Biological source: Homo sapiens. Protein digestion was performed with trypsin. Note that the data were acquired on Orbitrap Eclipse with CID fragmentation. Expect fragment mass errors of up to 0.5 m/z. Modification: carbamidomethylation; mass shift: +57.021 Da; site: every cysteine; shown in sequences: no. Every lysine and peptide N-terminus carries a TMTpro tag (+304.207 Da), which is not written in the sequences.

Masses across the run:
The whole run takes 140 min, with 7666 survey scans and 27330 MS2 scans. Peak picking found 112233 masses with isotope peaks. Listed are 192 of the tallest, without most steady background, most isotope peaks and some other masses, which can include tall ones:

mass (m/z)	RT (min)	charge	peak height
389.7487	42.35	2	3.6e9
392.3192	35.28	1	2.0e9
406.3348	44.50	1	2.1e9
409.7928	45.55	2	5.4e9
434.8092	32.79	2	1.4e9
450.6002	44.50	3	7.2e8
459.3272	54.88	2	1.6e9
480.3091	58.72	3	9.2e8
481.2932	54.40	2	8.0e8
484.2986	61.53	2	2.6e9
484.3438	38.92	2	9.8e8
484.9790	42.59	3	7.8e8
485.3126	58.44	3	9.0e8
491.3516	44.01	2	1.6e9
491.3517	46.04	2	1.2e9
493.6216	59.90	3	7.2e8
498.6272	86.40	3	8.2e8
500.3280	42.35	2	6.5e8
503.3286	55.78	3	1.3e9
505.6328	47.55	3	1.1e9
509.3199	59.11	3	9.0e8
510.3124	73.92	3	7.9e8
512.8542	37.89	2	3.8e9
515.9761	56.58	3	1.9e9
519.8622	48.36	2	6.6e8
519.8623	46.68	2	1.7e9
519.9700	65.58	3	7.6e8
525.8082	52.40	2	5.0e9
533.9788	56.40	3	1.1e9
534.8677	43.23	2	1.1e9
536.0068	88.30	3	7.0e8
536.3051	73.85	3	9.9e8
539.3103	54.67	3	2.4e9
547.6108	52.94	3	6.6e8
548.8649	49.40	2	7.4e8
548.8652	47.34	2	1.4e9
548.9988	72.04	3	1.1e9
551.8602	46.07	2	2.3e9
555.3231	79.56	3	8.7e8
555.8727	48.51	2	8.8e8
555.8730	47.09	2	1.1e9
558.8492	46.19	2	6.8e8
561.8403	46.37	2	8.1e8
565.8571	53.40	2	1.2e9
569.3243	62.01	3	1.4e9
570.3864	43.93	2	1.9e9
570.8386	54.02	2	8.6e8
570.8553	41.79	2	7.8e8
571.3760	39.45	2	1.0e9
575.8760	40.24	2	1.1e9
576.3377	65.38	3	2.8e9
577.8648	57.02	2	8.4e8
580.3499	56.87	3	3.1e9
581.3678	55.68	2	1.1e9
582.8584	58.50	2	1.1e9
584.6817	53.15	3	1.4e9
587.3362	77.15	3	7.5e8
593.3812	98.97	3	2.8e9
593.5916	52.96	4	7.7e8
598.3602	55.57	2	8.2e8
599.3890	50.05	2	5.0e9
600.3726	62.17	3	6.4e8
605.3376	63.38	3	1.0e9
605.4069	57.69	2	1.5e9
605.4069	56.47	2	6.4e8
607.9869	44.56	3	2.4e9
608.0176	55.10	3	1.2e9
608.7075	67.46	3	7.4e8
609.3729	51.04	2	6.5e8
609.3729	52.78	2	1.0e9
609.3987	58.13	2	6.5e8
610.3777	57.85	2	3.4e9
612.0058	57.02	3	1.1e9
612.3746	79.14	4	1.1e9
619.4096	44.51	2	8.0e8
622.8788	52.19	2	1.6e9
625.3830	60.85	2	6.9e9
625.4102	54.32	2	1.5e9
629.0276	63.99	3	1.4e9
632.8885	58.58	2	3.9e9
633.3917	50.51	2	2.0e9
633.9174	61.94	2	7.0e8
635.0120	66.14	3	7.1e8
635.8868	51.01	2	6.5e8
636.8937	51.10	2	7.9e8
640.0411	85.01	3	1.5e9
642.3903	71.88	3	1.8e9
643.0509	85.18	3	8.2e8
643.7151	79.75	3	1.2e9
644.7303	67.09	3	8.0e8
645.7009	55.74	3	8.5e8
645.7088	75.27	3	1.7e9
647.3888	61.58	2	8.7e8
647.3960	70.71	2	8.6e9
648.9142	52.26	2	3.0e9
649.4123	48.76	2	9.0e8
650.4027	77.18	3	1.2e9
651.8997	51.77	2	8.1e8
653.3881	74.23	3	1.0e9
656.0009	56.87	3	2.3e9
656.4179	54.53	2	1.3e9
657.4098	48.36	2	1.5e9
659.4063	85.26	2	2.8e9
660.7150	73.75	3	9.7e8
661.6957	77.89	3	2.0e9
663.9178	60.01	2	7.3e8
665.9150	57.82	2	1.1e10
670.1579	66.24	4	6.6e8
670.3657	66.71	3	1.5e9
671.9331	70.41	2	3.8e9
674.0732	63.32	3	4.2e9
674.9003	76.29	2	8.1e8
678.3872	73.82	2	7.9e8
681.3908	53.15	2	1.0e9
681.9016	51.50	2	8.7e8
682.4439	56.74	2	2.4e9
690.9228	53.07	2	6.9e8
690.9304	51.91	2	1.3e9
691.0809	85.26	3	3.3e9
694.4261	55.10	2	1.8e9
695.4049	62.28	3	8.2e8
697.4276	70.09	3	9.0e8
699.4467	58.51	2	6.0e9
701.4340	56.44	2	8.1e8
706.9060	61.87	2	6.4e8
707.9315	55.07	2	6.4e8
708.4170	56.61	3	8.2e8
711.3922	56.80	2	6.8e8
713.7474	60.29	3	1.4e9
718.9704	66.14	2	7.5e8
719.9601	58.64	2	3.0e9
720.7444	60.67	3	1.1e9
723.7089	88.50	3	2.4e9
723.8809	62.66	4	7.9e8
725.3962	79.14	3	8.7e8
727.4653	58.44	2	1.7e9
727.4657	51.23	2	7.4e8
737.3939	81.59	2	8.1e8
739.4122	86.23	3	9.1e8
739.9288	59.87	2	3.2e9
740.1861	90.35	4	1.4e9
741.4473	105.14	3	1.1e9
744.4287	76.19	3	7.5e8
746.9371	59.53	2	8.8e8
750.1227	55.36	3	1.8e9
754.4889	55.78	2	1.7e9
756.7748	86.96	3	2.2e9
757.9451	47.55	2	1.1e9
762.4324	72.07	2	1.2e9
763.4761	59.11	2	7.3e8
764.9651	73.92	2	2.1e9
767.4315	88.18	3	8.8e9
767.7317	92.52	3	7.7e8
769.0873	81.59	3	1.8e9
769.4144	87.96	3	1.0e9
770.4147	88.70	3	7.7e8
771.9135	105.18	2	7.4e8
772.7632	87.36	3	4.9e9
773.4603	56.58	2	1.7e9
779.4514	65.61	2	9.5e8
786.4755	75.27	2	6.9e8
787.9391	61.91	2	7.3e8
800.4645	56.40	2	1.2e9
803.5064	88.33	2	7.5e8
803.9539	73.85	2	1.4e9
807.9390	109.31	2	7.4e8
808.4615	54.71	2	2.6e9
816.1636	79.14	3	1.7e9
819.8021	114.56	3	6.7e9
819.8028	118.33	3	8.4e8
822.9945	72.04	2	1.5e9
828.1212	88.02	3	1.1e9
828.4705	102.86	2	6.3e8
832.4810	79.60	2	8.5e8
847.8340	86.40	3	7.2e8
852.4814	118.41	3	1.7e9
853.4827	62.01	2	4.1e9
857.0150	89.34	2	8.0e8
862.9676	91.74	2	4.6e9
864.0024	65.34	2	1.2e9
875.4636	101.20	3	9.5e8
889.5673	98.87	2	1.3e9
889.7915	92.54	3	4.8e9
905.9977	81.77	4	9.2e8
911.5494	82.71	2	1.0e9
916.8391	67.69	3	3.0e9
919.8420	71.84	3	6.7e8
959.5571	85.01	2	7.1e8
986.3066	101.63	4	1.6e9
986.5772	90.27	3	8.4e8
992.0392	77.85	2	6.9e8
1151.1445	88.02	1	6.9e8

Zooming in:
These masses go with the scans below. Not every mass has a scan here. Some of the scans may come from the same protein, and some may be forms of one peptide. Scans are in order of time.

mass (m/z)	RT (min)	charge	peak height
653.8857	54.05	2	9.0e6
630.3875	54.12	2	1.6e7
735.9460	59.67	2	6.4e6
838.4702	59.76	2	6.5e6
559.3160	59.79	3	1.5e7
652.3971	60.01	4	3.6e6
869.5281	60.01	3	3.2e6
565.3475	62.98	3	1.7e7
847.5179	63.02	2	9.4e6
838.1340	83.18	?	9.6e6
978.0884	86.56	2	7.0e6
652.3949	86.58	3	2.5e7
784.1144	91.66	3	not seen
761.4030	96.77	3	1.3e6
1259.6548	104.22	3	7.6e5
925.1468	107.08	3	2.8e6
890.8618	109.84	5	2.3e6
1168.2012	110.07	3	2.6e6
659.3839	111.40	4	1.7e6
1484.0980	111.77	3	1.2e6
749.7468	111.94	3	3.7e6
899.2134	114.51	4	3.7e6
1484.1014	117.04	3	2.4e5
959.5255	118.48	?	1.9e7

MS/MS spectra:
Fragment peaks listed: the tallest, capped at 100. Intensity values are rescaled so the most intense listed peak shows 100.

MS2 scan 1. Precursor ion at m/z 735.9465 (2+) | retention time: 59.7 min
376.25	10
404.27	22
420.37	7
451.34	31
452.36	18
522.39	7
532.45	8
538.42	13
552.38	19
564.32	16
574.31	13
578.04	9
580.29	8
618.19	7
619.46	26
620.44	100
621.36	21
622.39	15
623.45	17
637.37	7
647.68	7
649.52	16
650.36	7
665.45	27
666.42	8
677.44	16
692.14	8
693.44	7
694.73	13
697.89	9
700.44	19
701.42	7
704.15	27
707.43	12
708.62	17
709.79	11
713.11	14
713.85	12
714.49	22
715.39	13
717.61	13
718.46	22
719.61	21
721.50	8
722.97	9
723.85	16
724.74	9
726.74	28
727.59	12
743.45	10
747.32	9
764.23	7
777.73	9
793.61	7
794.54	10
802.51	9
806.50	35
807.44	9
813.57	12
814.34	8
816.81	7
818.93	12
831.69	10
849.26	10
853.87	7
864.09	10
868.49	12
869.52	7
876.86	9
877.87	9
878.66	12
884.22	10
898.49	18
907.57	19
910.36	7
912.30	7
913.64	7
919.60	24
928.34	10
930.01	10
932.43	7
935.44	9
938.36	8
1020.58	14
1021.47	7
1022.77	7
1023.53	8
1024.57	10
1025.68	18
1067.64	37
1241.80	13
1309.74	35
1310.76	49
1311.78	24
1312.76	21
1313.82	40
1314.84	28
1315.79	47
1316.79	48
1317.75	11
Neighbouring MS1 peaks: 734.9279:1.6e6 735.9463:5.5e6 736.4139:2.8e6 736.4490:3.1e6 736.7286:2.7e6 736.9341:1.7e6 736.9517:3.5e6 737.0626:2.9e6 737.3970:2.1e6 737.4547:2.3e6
Best hit: VCLELTK
Chance of being right: 0.98
Other contenders: none close
Annotated peaks: y6 (1067.64) | b4 (806.50) | y1 (451.34) | y3 (665.45) | b5 (919.60) | b1 (404.27) | y2 (552.38) | y5 (907.57) | b2 (564.32) | b3 (677.44) | a3 (649.52) | b6 (1020.58) | a1 (376.25) | y4 (794.54) | b4 M+1 (807.44) | y3 M+1 (666.42) | b6 M+1 (1021.47)

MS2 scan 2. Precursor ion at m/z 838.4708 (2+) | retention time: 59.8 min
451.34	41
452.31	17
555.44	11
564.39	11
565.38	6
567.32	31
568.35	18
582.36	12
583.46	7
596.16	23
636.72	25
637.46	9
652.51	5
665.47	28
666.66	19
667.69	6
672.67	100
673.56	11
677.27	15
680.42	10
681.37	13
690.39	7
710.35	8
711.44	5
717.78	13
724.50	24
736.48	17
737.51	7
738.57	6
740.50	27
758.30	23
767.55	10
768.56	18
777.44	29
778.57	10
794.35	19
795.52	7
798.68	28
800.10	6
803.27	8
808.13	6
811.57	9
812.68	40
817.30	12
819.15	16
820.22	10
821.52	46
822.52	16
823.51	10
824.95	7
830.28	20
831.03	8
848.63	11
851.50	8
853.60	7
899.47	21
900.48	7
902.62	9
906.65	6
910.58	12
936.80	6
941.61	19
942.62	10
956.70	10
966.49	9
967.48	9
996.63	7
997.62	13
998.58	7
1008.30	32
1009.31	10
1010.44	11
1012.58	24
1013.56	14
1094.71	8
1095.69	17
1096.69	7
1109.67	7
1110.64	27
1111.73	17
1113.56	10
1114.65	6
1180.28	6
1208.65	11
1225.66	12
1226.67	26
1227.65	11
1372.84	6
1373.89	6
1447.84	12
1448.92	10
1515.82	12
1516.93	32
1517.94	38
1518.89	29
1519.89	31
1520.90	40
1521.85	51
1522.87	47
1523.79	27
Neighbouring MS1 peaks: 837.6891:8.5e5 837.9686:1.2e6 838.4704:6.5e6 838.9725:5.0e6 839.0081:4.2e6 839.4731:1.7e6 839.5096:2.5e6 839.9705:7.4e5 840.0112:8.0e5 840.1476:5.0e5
Best hit: FDLSAQQMK
Chance of being right: 0.90
Other contenders: none close
Annotated peaks: y1 (451.34) | b2 (567.32) | y2 (582.36) | b8 (1225.66) | y7²⁺ (555.44) | y2-H2O (564.39) | b8-NH3 (1208.65) | b4 (767.55) | b3 (680.42) | b6 (966.49) | y3 (710.35) | b7 (1094.71) | y6 (996.63) | y7 (1109.67) | a3 (652.51)

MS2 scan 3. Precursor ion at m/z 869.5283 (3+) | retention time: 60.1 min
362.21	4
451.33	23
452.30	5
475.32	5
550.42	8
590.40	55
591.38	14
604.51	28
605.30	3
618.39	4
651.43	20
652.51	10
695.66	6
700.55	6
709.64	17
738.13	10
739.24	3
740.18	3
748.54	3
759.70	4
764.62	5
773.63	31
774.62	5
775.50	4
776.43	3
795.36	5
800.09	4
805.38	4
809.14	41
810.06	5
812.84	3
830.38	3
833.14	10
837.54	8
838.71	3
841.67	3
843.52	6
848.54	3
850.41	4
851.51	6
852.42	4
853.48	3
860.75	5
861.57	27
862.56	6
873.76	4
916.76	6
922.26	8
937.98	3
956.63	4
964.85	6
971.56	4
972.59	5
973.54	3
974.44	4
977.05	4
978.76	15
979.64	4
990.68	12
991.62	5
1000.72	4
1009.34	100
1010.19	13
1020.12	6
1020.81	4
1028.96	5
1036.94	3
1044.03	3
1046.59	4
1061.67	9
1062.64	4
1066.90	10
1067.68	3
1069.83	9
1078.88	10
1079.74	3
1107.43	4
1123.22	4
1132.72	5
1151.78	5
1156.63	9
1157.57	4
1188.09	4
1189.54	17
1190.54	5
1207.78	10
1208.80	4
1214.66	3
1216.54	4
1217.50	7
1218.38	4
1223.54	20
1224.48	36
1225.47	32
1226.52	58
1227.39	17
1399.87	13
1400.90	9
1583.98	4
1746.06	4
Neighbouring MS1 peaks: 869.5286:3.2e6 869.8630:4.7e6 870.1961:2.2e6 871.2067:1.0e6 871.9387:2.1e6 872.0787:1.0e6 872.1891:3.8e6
Best hit: GLN[Deamidated]GQKPLGAAEPITVK
Chance of being right: 0.98
Other contenders: none close
Annotated peaks: y14²⁺ (1009.34) | b3 (590.40) | b11²⁺ (809.14) | b10²⁺ (773.63) | b6²⁺ (604.51) | y5 (861.57) | y1 (451.33) | y3 (651.43) | b8²⁺ (709.64) | b14²⁺ (978.76) | b3 M+1 (591.38) | y11 (1399.87) | y6 (990.68) | b16²⁺ (1078.88) | b6 (1207.78) | y15²⁺ (1066.90) | b9²⁺ (738.13) | y3 M+1 (652.51) | b16-H2O²⁺ (1069.83) | y7 (1061.67) | y11 M+1 (1400.90) | y2 (550.42) | y5 M+1 (862.56) | y12²⁺ (916.76) | b2 (475.32) | y6 M+1 (991.62) | y1 M+1 (452.30) | y8 (1132.72) | y6-H2O (972.59) | y7 M+1 (1062.64) | b12 (1746.06) | b6 M+1 (1208.80) | y16²⁺ (1123.22) | b1 (362.21) | y6-H2O M+1 (973.54)

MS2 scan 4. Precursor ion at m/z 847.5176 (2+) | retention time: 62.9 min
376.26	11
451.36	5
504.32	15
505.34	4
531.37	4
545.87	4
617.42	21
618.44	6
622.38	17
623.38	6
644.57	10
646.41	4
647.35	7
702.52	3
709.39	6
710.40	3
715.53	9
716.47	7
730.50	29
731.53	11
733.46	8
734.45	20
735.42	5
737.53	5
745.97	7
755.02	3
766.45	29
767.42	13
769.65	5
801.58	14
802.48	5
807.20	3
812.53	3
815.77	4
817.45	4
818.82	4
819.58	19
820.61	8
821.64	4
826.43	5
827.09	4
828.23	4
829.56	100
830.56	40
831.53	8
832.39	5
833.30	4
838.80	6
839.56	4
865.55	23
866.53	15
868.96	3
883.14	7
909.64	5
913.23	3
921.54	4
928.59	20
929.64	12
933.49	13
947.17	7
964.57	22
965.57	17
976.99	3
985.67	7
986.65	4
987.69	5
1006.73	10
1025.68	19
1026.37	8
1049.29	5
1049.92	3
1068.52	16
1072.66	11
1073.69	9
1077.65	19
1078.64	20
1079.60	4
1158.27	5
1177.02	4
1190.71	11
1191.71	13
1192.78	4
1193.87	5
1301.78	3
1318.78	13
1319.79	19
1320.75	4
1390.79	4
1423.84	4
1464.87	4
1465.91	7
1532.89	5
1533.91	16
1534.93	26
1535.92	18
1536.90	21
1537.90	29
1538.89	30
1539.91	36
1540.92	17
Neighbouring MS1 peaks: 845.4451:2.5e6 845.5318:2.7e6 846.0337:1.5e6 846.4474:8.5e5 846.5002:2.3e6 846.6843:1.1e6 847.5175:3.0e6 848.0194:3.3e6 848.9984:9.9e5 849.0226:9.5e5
Best hit: AQLLVVGSPGPVPR
Chance of being right: 0.99
Other contenders: none close
Annotated peaks: b5 (829.56) | b5 M+1 (830.56) | b4 (730.50) | y8 (766.45) | y9 (865.55) | y10 (964.57) | b3 (617.42) | b6 (928.59) | y11 (1077.65) | y6 (622.38) | y10 M+1 (965.57) | y9 M+1 (866.53) | b2 (504.32) | a5 (801.58) | y8 M+1 (767.42) | y13 (1318.78) | b6 M+1 (929.64) | b8 (1072.66) | y12 (1190.71) | b4 M+1 (731.53) | b1 (376.26) | b8 M+1 (1073.69) | b7 (985.67) | y6 M+1 (623.38) | y7 (709.39) | b3 M+1 (618.44) | y4-NH3 (451.36) | b2 M+1 (505.34) | b7 M+1 (986.65) | b5-NH3 (812.53) | y13-NH3 (1301.78) | y7 M+1 (710.40) | a4 (702.52)

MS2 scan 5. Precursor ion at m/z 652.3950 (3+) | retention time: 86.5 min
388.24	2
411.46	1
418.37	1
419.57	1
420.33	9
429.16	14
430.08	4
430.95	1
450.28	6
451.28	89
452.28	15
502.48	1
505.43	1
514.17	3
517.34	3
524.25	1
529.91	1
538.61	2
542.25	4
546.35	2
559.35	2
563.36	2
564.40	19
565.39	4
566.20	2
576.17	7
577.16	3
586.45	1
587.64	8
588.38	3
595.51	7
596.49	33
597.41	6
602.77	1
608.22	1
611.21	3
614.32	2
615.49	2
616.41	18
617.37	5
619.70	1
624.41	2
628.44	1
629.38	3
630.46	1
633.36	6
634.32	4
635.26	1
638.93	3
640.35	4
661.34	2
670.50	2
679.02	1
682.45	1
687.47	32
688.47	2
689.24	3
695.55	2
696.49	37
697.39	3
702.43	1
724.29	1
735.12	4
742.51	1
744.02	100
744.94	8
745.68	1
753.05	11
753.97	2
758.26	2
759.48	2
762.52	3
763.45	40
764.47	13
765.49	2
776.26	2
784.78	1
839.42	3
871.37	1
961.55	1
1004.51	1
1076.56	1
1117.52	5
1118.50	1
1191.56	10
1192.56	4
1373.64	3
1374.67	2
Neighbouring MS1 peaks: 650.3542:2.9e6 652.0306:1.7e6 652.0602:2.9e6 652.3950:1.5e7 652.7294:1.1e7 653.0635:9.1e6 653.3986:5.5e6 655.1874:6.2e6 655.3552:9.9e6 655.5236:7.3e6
Best hit: LVVFPTDDISLK
Chance of being right: 0.99
Other contenders: none close
Annotated peaks: b11-H2O²⁺ (744.02) | y1 (451.28) | b4 (763.45) | b10²⁺ (696.49) | b8²⁺ (596.49) | b10-H2O²⁺ (687.47) | y2 (564.40) | b3 (616.41) | y1 M+1 (452.28) | y4 (764.47) | b11²⁺ (753.05) | b8 (1191.56) | y3-H2O (633.36) | b3 M+1 (617.37) | y2 M+1 (565.39) | b2 (517.34) | y9²⁺ (670.50) | y9-H2O²⁺ (661.34) | y4 M+1 (765.49)

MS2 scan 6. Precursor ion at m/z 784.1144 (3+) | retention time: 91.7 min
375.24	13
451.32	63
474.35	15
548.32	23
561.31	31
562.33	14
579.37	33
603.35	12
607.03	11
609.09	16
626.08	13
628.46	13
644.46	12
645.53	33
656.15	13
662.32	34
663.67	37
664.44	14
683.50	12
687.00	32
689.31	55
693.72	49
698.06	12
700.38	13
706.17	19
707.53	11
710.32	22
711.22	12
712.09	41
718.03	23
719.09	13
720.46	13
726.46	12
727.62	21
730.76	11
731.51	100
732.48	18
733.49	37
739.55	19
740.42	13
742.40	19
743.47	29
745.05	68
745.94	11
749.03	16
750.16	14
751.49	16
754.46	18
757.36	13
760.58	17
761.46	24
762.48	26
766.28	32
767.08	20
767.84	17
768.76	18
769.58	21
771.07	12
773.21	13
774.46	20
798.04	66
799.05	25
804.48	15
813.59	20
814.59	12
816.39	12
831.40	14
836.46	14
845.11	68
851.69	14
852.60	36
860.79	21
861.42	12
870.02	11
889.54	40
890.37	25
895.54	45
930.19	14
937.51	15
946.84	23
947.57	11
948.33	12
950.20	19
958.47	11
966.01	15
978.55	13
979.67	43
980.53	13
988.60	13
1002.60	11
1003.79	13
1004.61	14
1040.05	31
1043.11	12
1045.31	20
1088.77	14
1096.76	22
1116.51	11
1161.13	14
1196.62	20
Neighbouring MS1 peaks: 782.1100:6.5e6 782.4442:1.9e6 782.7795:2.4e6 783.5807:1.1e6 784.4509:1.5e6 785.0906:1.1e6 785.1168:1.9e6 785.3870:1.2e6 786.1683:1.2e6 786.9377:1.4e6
Best hit: ILDQPYSLNLQVTSVLSR
Chance of being right: 0.99
Other contenders: none close
Annotated peaks: b10²⁺ (731.51) | b12²⁺ (845.11) | b13²⁺ (895.54) | b15-H2O²⁺ (979.67) | y8 (889.54) | y6 (662.32) | y5 (561.31) | y8 M+1 (890.37) | y7 (761.46) | b4 (774.46) | b16²⁺ (1045.31) | y4 (474.35) | y5 M+1 (562.33) | b17²⁺ (1088.77) | b15²⁺ (988.60) | y3 (375.24) | y10 (1116.51) | y9 (1002.60)

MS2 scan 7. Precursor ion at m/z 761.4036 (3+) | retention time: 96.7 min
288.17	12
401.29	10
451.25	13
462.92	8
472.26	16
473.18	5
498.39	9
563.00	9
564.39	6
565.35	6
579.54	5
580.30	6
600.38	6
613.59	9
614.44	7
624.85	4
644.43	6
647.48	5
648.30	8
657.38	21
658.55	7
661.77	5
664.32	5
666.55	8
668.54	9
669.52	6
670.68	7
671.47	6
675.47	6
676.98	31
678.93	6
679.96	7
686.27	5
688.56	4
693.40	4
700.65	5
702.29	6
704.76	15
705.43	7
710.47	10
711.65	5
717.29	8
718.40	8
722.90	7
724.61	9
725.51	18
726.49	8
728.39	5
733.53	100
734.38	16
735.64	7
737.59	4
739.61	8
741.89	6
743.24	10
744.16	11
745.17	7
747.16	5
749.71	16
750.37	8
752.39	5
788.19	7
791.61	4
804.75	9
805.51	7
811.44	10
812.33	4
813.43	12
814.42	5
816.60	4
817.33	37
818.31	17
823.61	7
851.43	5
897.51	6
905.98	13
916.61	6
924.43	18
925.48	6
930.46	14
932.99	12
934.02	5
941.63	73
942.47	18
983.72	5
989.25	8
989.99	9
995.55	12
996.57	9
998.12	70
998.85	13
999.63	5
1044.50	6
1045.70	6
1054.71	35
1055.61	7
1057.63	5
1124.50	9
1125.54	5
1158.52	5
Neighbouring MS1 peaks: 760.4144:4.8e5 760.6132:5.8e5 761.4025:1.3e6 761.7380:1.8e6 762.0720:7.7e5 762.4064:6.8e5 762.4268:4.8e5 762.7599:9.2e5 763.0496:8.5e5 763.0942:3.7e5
Best hit: MLDFLAENNLCGQAILR
Chance of being right: 0.90
Other contenders: none close
Annotated peaks: b10²⁺ (733.53) | b14²⁺ (941.63) | b15²⁺ (998.12) | y7 (817.33) | b16²⁺ (1054.71) | b9²⁺ (676.98) | y6 (657.38) | b5 (924.43) | y7 M+1 (818.31) | y4 (472.26) | y8 (930.46) | b13²⁺ (905.98) | b11²⁺ (813.43) | y2 (288.17) | b6 (995.55) | y3 (401.29) | b4 (811.44) | b6²⁺ (498.39) | b6 M+1 (996.57) | b7 (1124.50) | y12²⁺ (679.96) | y6 M+1 (658.55) | y9 (1044.50) | b5 M+1 (925.48) | y11²⁺ (644.43) | y5 (600.38) | b7 M+1 (1125.54) | y4 M+1 (473.18) | b3 (664.32) | y10 (1158.52) | b4 M+1 (812.33)

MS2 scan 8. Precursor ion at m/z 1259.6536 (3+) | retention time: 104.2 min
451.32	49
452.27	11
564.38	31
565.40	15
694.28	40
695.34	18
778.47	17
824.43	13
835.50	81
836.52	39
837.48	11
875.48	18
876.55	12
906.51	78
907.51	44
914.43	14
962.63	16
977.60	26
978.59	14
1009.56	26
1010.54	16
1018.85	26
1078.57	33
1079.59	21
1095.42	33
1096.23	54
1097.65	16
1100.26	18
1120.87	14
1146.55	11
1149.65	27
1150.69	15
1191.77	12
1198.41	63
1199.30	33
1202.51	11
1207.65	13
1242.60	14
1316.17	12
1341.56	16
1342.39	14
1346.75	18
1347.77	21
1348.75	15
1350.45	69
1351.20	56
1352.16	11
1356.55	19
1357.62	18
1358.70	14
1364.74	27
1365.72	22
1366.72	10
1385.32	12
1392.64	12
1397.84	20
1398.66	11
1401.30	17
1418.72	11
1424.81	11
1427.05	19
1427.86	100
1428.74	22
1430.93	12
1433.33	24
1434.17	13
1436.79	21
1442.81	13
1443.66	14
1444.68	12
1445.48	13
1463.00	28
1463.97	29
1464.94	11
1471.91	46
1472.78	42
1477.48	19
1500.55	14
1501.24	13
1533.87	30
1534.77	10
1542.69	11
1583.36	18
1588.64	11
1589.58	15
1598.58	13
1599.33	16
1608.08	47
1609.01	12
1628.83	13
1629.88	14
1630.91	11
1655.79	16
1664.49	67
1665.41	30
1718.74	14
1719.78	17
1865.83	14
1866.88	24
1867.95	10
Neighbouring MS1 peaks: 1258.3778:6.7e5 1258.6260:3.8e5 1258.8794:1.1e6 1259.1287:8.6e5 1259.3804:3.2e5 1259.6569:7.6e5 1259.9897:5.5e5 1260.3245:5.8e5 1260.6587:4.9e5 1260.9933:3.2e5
Best hit: DVSAFNASYSDSGLFGIYTISQATAAGDVIK
Chance of being right: 0.99
Other contenders: none close
Annotated peaks: y5 (835.50) | y6 (906.51) | b23²⁺ (1350.45) | y1 (451.32) | b26²⁺ (1471.91) | y6 M+1 (907.51) | y5 M+1 (836.52) | y8 (1078.57) | y2 (564.38) | y9 (1149.65) | y11 (1364.74) | b7 or b17-H2O²⁺ (1009.56) | y7 (977.60) | y11 M+1 (1365.72) | y8 M+1 (1079.59) | y11-NH3 (1347.77) | y26²⁺ (1477.48) | b18²⁺ (1100.26) | y11-H2O or b10 (1346.75) | b14 M+1 (1719.78) | y4 (778.47) | y2 M+1 (565.40) | y11-NH3 M+1 (1348.75) | y29²⁺ (1629.88) | b14 (1718.74) | y7 M+1 (978.59) | b9-NH3 (1242.60) | b15 (1865.83) | b11-H2O (1443.66) | b27²⁺ (1500.55) | b5 (824.43) | b13-NH3 (1588.64) | y1 M+1 (452.27)

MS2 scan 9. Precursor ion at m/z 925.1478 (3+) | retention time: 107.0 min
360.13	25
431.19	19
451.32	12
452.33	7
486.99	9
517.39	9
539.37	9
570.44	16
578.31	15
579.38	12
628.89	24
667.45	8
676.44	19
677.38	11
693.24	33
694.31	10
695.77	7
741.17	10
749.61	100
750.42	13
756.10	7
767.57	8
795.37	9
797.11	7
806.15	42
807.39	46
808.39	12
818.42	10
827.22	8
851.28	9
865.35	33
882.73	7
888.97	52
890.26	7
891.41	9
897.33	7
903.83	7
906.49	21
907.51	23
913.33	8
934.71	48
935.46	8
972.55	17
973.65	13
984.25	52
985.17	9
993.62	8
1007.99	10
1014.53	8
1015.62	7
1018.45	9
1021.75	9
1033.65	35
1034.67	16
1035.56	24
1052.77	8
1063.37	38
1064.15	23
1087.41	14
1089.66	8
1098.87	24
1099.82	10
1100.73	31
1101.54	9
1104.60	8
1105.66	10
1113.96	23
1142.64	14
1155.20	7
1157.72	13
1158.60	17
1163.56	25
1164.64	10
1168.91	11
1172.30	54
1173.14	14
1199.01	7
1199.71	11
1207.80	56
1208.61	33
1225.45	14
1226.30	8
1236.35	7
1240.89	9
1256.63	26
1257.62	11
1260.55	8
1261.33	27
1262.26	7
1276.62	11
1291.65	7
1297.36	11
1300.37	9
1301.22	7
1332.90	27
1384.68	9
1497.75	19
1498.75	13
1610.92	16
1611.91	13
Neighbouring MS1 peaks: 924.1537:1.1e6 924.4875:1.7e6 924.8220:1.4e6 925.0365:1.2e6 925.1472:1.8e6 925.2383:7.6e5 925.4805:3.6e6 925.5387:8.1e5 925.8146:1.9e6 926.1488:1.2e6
Best hit: FSQQQSFVQILQEVNDFAGQR
Chance of being right: 0.99
Other contenders: none close
Annotated peaks: b10²⁺ (749.61) | b18²⁺ (1207.80) | b17²⁺ (1172.30) | b14²⁺ (984.25) | b13²⁺ (934.71) | y7 (807.39) | b11²⁺ (806.15) | y6 (693.24) | b8 (1256.63) | y10 (1163.56) | y3 (360.13) | y9 (1035.56) | b16²⁺ (1098.87) | y8 or b5-NH3 (906.49) | y4 (431.19) | b10 (1497.75) | b11 (1610.92) | y5 (578.31) | b10 M+1 (1498.75) | b7 (1157.72) | b11 M+1 (1611.91) | y7 M+1 (808.39) | y11 (1276.62) | b8 M+1 (1257.62) | y10 M+1 (1164.64) | y6 M+1 (694.31) | b9 (1384.68) | b4 (795.37) | b20²⁺ (1300.37) | b2 (539.37) | y9-NH3 (1018.45) | b16-H2O²⁺ (1089.66) | b3 (667.45) | b6-NH3 (993.62) | b19²⁺ (1236.35) | y12²⁺ (695.77) | b11-H2O²⁺ (797.11) | y15²⁺ (882.73)

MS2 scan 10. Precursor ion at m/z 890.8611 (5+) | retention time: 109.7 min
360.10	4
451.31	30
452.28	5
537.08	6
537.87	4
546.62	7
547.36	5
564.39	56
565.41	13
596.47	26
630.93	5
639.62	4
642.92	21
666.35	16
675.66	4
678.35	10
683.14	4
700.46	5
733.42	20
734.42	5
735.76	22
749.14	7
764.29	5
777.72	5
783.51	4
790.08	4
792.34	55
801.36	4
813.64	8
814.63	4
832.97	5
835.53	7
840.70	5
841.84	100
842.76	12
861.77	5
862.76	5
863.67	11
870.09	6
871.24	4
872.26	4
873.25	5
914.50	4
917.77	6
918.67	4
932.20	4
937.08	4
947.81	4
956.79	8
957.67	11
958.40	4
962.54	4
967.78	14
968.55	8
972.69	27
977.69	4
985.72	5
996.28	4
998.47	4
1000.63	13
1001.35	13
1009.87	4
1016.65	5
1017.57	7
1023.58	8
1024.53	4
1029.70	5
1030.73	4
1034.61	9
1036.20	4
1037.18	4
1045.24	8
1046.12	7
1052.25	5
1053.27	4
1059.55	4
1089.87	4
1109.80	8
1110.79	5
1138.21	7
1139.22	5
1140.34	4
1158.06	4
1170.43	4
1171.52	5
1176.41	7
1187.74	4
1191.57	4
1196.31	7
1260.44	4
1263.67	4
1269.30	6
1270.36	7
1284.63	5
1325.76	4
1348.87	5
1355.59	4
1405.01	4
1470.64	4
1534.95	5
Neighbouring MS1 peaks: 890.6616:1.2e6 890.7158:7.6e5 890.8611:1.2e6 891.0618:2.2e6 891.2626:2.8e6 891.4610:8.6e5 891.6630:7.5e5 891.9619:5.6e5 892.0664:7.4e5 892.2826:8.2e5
Best hit: ATQQPFDVSAFNASYSDSGLFGIYTISQATAAGDVIK at M+1
Chance of being right: 0.90
Other contenders: none close
Annotated peaks: b13²⁺ (841.84) | y2 (564.39) | y1 (451.31) | b8²⁺ (596.47) | b4 (733.42) | y2 M+1 (565.41) | y16²⁺ (956.79) | y5 (835.53) | b4 M+1 (734.42) | y1 M+1 (452.28) | b8 (1191.57)

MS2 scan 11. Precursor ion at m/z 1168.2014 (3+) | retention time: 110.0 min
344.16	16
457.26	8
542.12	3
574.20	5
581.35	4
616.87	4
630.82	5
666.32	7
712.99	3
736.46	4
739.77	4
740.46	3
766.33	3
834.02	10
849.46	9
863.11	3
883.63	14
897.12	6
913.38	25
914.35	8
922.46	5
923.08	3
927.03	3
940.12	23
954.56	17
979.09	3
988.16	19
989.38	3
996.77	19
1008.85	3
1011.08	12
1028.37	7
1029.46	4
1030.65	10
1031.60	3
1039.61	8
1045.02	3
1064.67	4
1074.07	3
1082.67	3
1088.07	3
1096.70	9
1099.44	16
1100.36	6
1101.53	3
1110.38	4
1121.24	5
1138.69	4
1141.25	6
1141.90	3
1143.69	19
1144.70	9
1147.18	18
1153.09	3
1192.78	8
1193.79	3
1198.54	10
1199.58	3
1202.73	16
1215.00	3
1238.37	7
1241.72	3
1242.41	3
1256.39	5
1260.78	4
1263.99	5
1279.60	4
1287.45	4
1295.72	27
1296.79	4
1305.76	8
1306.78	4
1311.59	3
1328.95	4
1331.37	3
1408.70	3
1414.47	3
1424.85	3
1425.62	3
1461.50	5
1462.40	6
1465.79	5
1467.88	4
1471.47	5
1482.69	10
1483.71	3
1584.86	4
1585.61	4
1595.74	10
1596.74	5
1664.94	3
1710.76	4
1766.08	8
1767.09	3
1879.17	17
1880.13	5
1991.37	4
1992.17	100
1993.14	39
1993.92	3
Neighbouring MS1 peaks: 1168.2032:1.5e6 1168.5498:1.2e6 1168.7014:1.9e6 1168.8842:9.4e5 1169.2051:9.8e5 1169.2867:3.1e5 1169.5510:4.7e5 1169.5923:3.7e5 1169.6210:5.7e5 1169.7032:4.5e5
Best hit: GM[Oxidation]EQFPHLAFWQDLGNLVADGCDFVCR
Chance of being right: 0.90
Other contenders: none close
Annotated peaks: y22²⁺ or b20²⁺ (1295.72) | y7 (913.38) | b13²⁺ (954.56) | b18²⁺ (1202.73) | y9 (1099.44) | b14²⁺ (1011.08) | y14 (1595.74) | y10 (1198.54) | b15-H2O²⁺ (1030.65) | y13 (1482.69) | b16²⁺ (1096.70) | y7 M+1 (914.35) | b15²⁺ (1039.61) | b9²⁺ (666.32) | y8 (1028.37) | y9 M+1 (1100.36) | b8²⁺ (630.82) | y14 M+1 (1596.74) | y8 M+1 (1029.46) | b25²⁺ (1584.86) | y15 (1710.76) | y4 (581.35) | b8 (1260.78) | y11 (1311.59) | y13 M+1 (1483.71) | y10 M+1 (1199.58) | b17²⁺ (1153.09) | b4 (766.33)

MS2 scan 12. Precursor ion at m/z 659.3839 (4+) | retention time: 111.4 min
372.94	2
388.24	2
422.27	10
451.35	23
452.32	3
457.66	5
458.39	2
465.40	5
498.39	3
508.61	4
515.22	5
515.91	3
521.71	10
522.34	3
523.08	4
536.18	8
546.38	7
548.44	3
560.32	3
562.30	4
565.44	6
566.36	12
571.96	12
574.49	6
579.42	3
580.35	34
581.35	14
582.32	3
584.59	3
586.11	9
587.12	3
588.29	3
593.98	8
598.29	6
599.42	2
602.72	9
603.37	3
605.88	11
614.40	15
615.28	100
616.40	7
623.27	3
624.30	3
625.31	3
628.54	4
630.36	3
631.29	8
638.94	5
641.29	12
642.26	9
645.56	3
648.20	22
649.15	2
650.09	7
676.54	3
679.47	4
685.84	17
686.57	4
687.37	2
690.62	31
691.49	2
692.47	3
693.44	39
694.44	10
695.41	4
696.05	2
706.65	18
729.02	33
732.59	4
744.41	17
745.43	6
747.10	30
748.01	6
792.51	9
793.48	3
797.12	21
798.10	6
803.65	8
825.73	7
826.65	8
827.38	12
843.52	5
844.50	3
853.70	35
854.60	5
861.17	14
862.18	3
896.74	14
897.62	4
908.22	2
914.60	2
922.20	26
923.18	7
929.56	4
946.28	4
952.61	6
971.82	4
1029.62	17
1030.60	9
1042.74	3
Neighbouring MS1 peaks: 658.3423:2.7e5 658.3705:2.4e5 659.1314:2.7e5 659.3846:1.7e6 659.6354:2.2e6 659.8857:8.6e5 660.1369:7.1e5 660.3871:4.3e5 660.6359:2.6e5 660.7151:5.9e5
Best hit: YIYVADILAHEIHVLEK
Chance of being right: 0.99
Other contenders: none close
Annotated peaks: b13³⁺ (615.28) | y3 (693.44) | b12²⁺ (853.70) | y2 (580.35) | b16³⁺ (729.02) | y9²⁺ (690.62) | y10²⁺ (747.10) | b13²⁺ (922.20) | y1 (451.35) | b14³⁺ (648.20) | b11²⁺ (797.12) | b3 (744.41) | b6 (1029.62) | y12²⁺ (861.17) | y13²⁺ (896.74) | b7²⁺ (571.96) | y3 M+1 (694.44) | b4²⁺ (422.27) | y4 (792.51) | b6 M+1 (1030.60) | b3 M+1 (745.43) | b4 (843.52) | y5 (929.56) | y1 M+1 (452.32) | y4 M+1 (793.48) | y6 (1042.74) | b5 (914.60)

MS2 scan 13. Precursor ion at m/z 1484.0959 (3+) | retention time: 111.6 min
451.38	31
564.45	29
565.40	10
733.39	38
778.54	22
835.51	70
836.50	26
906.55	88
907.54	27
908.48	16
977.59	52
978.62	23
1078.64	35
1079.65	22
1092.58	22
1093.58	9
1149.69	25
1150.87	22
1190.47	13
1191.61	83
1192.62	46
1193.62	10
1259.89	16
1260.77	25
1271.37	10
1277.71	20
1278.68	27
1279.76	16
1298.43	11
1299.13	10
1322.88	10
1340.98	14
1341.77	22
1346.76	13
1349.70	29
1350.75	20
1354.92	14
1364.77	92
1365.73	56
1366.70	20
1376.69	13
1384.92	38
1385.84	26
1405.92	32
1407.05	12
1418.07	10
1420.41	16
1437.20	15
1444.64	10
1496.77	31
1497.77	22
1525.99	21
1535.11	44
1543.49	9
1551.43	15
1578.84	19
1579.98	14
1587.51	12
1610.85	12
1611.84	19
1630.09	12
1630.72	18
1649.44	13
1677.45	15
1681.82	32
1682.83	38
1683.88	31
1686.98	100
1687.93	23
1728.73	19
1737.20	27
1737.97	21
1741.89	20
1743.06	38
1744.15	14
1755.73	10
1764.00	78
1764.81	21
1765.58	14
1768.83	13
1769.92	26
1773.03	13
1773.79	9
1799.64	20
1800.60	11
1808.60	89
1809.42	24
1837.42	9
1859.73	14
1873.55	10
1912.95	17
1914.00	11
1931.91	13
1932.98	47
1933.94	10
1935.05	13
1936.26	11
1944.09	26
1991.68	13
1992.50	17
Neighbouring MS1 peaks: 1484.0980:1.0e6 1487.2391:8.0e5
Against scan 8, the neutral mass is about 673.33 Da heavier. Shared peaks include scan 8's y2, y4, y5, y6, y7, y8, y9 and y11. Shifted by that mass, divided by the ion's charge: scan 8's b23²⁺ to 1686.98 (b29²⁺ here), b26²⁺ to 1808.60 (b32²⁺ here).
Best hit: ATQQPFDVSAFN[Deamidated]ASYSDSGLFGIYTISQATAAGDVIK
Chance of being right: 0.50
Other contenders: ATQQPFDVSAFNASYSDSGLFGIYTISQATAAGDVIK at M+1 0.20; ATQQPFDVSAFNASYSDSGLFGIYTISQ[Deamidated]ATAAGDVIK 0.05
Annotated peaks (first sequence): b29²⁺ (1686.98) | y11 (1364.77) | b32²⁺ (1808.60) | y6 (906.55) | b8 (1191.61) | b31-H2O²⁺ (1764.00) | y5 (835.51) | y11 M+1 (1365.73) | y7 (977.59) | b15 (1932.98) | b8 M+1 (1192.62) | b13 (1682.83) | b4 (733.39) | y24²⁺ (1384.92) | y8 (1078.64) | b11 (1496.77) | y1 (451.38) | b13 M+1 (1683.88) | b10 (1349.70) | y2 (564.45) | b9 (1278.68) | y6 M+1 (907.54) | b30²⁺ or y31²⁺ (1737.20) | b14 (1769.92) | y5 M+1 (836.50) | b35²⁺ (1944.09) | y9 (1149.69) | y7 M+1 (978.62) | b7 (1092.58) | y9 M+1 (1150.87) | y8 M+1 (1079.65) | y4 (778.54) | b11 M+1 (1497.77) | y14 or a14 (1741.89) | b10 M+1 (1350.75) | y10 (1277.71) | y13 (1578.84) | b12 (1611.84) | y22²⁺ (1259.89) | b9 M+1 (1279.76) | y25²⁺ (1420.41) | y27²⁺ (1551.43) | y13 M+1 (1579.98) | y33²⁺ (1859.73) | b36-H2O²⁺ (1991.68) | b31²⁺ (1773.03) | b27²⁺ (1587.51) | b15 M+1 (1933.94) | y2 M+1 (565.40) | b7 M+1 (1093.58)

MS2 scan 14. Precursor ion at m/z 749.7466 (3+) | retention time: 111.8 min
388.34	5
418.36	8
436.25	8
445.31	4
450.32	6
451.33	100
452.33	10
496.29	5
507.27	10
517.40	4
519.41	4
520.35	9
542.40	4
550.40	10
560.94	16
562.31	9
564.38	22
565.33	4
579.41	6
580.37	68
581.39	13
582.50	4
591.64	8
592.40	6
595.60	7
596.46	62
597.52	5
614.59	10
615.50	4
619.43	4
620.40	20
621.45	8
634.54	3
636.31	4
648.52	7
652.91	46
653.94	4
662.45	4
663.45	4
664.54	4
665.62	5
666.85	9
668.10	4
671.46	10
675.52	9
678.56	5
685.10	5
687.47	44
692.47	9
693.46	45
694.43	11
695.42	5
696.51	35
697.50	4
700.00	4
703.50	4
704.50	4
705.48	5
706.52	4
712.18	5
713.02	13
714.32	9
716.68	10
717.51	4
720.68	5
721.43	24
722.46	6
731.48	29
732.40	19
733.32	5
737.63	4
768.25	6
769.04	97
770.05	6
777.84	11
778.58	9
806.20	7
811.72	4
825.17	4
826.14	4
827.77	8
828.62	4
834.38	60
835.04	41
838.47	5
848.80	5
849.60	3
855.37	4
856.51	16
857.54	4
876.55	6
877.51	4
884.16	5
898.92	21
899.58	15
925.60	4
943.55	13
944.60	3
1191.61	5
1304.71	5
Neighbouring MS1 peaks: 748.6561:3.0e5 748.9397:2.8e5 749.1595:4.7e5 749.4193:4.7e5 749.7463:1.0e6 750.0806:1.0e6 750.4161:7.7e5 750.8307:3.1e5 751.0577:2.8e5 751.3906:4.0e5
Best hit: LPVMMDEALSYLEK
Chance of being right: 0.99
Other contenders: none close
Annotated peaks: y1 (451.33) | b11-H2O²⁺ (769.04) | y2 (580.37) | b8²⁺ (596.46) | b12²⁺ (834.38) | b9²⁺ (652.91) | y3 (693.46) | b10-H2O²⁺ (687.47) | b10²⁺ (696.51) | y7²⁺ (564.38) | b13²⁺ (898.92) | b7²⁺ (560.94) | y4 (856.51) | y5 (943.55) | y2 M+1 (581.39) | y3 M+1 (694.43) | b11²⁺ (777.84) | y1 M+1 (452.33) | y2-H2O (562.31) | y3-H2O (675.52) | b1 (418.36) | b5 (876.55) | b9 (1304.71) | b8 (1191.61) | y4-H2O (838.47) | y4 M+1 (857.54) | b5 M+1 (877.51) | y5 M+1 (944.60)

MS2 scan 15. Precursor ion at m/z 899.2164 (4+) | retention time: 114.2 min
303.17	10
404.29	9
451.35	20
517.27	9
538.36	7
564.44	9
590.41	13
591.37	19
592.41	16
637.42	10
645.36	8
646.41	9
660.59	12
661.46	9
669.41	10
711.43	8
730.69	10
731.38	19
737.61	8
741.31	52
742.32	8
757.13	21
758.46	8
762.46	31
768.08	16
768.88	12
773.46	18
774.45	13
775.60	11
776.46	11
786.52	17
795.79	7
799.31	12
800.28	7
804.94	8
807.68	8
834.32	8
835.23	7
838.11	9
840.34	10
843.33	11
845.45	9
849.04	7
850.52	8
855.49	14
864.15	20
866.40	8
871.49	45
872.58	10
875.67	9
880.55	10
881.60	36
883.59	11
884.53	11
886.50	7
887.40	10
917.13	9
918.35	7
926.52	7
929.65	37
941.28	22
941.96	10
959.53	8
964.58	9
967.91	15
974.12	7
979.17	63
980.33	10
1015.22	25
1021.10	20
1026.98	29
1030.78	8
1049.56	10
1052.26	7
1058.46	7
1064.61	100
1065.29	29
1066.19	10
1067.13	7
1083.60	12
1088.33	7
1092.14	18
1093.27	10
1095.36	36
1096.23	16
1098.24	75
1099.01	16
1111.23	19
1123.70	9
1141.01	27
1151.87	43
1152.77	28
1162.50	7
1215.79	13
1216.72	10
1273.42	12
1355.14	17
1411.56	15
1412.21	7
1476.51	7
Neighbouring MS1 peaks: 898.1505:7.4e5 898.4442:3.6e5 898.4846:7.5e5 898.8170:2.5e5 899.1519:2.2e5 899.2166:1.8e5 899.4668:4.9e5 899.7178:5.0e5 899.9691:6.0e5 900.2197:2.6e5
Best hit: QGLLEFVDITATN[Deamidated]HTNEIQDYLQQLTGAR
Chance of being right: 0.35
Other contenders: Q[Deamidated]GLLEFVDITATNHTNEIQDYLQQLTGAR 0.30; QGLLEFVDITATNHTN[Deamidated]EIQDYLQQLTGAR 0.25
The site of the modification is ambiguous.
Annotated peaks (first sequence): b18²⁺ (1151.87) | b17²⁺ (1095.36) | y7 (773.46) | b21²⁺ (1355.14) | y13²⁺ (768.08) | b22²⁺ (1411.56) | b19²⁺ (1215.79) | b20²⁺ (1273.42) | y3 (303.17) | y9 (1049.56) | b5 (845.45) | y5 (517.27) | y4 (404.29) | y15²⁺ (875.67) | b15-H2O²⁺ or a6 (964.58) | b16²⁺ (1030.78) | y6 (645.36) | y15-H2O²⁺ (866.40) | y8 (886.50) | y18²⁺ (1052.26)

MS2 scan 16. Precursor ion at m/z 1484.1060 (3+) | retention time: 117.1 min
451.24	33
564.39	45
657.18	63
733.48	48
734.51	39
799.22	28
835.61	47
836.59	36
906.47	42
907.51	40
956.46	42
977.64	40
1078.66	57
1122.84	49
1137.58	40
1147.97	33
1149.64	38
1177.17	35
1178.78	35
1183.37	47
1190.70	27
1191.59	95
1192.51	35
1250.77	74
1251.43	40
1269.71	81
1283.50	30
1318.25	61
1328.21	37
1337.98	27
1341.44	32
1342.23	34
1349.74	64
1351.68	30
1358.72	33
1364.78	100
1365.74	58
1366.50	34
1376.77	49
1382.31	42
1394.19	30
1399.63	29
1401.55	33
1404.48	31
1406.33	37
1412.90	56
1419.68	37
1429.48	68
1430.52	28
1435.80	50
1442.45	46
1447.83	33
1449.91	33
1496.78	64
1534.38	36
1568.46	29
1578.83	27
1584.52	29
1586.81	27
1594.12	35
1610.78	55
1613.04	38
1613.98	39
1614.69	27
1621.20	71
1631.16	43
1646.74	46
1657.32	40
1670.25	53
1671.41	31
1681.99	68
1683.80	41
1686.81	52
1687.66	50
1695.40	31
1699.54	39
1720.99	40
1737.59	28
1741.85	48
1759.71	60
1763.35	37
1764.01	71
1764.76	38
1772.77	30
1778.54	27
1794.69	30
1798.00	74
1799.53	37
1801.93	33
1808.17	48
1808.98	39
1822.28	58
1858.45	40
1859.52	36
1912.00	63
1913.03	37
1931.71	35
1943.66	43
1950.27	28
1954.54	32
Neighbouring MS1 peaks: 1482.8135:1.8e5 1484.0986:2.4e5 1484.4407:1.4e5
Best hit: ATQQPFDVSAFNASYSDSGLFGIYTISQATAAGDVIK at M+1
Chance of being right: 0.65
Other contenders: ATQQPFDVSAFN[Deamidated]ASYSDSGLFGIYTISQATAAGDVIK 0.20
The extra dalton could be deamidation or an isotope peak.
Annotated peaks (first sequence): y11 (1364.78) | b8 (1191.59) | b21²⁺ (1269.71) | b11 (1496.78) | b10 (1349.74) | y16 (1912.00) | y11 M+1 (1365.74) | y8 (1078.66) | b12 (1610.78) | b29²⁺ (1686.81) | b4 (733.48) | y14 (1741.85) | b32²⁺ (1808.17) | y5 (835.61) | y2 (564.39) | b35²⁺ (1943.66) | y6 (906.47) | y7 (977.64) | y9 (1149.64) | y16 M+1 (1913.03) | b8 M+1 (1192.51) | y1 (451.24) | y23²⁺ (1341.44) | y13 (1578.83) | b27²⁺ or y28²⁺ (1586.81)

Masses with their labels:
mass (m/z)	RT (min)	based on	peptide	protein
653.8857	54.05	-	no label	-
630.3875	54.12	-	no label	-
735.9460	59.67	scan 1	VCLELTK	TRIP10
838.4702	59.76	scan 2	FDLSAQQMK	BBS5
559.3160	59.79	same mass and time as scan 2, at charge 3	FDLSAQQMK	BBS5
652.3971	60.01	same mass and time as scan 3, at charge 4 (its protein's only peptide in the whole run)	GLN[Deamidated]GQKPLGAAEPITVK	ELAVL3 (rests on one peptide)
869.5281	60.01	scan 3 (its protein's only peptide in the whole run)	GLN[Deamidated]GQKPLGAAEPITVK	ELAVL3 (rests on one peptide)
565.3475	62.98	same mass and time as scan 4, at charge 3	AQLLVVGSPGPVPR	L1CAM
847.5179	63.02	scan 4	AQLLVVGSPGPVPR	L1CAM
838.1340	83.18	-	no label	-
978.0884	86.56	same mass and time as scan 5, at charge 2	LVVFPTDDISLK	L1CAM
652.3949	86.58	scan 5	LVVFPTDDISLK	L1CAM
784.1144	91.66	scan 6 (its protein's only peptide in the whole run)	ILDQPYSLNLQVTSVLSR	FHIP2B (rests on one peptide)
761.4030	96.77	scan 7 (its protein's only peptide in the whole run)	MLDFLAENNLCGQAILR	WASHC5 (rests on one peptide)
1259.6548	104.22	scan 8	DVSAFNASYSDSGLFGIYTISQATAAGDVIK	UQCRC2
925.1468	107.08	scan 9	FSQQQSFVQILQEVNDFAGQR	TRIP10
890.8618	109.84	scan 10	ATQQPFDVSAFNASYSDSGLFGIYTISQATAAGDVIK at M+1	UQCRC2
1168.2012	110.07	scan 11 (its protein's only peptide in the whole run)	GM[Oxidation]EQFPHLAFWQDLGNLVADGCDFVCR	M6PR (rests on one peptide)
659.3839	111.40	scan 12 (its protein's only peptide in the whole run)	YIYVADILAHEIHVLEK	PON2 (rests on one peptide)
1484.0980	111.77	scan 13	ATQQPFDVSAFN[Deamidated]ASYSDSGLFGIYTISQATAAGDVIK (uncertain)	UQCRC2, if the peptide is right
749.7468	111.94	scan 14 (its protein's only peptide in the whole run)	LPVMMDEALSYLEK	ALG5 (rests on one peptide)
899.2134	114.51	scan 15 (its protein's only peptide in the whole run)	QGLLEFVDITATN[Deamidated]HTNEIQDYLQQLTGAR (site uncertain)	GLRX (rests on one peptide)
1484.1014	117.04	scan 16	ATQQPFDVSAFNASYSDSGLFGIYTISQATAAGDVIK at M+1 (uncertain)	UQCRC2
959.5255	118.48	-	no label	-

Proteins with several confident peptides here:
- Scans 1 and 9: 2 peptides of Cdc42-interacting protein 4 (TRIP10, Q15642). These scans cover residues 67-87 and 98-104 of its 601 residues.
- Scans 4 and 5: 2 peptides of Neural cell adhesion molecule L1 (L1CAM, P32004). These scans cover residues 45-56 and 604-617 of its 1257 residues.
- Scans 8, 10 and 16: 2 peptides of Cytochrome b-c1 complex subunit 2, mitochondrial (UQCRC2, P22695). These scans cover residues 316-352 of its 453 residues. Scan 13 may belong here too.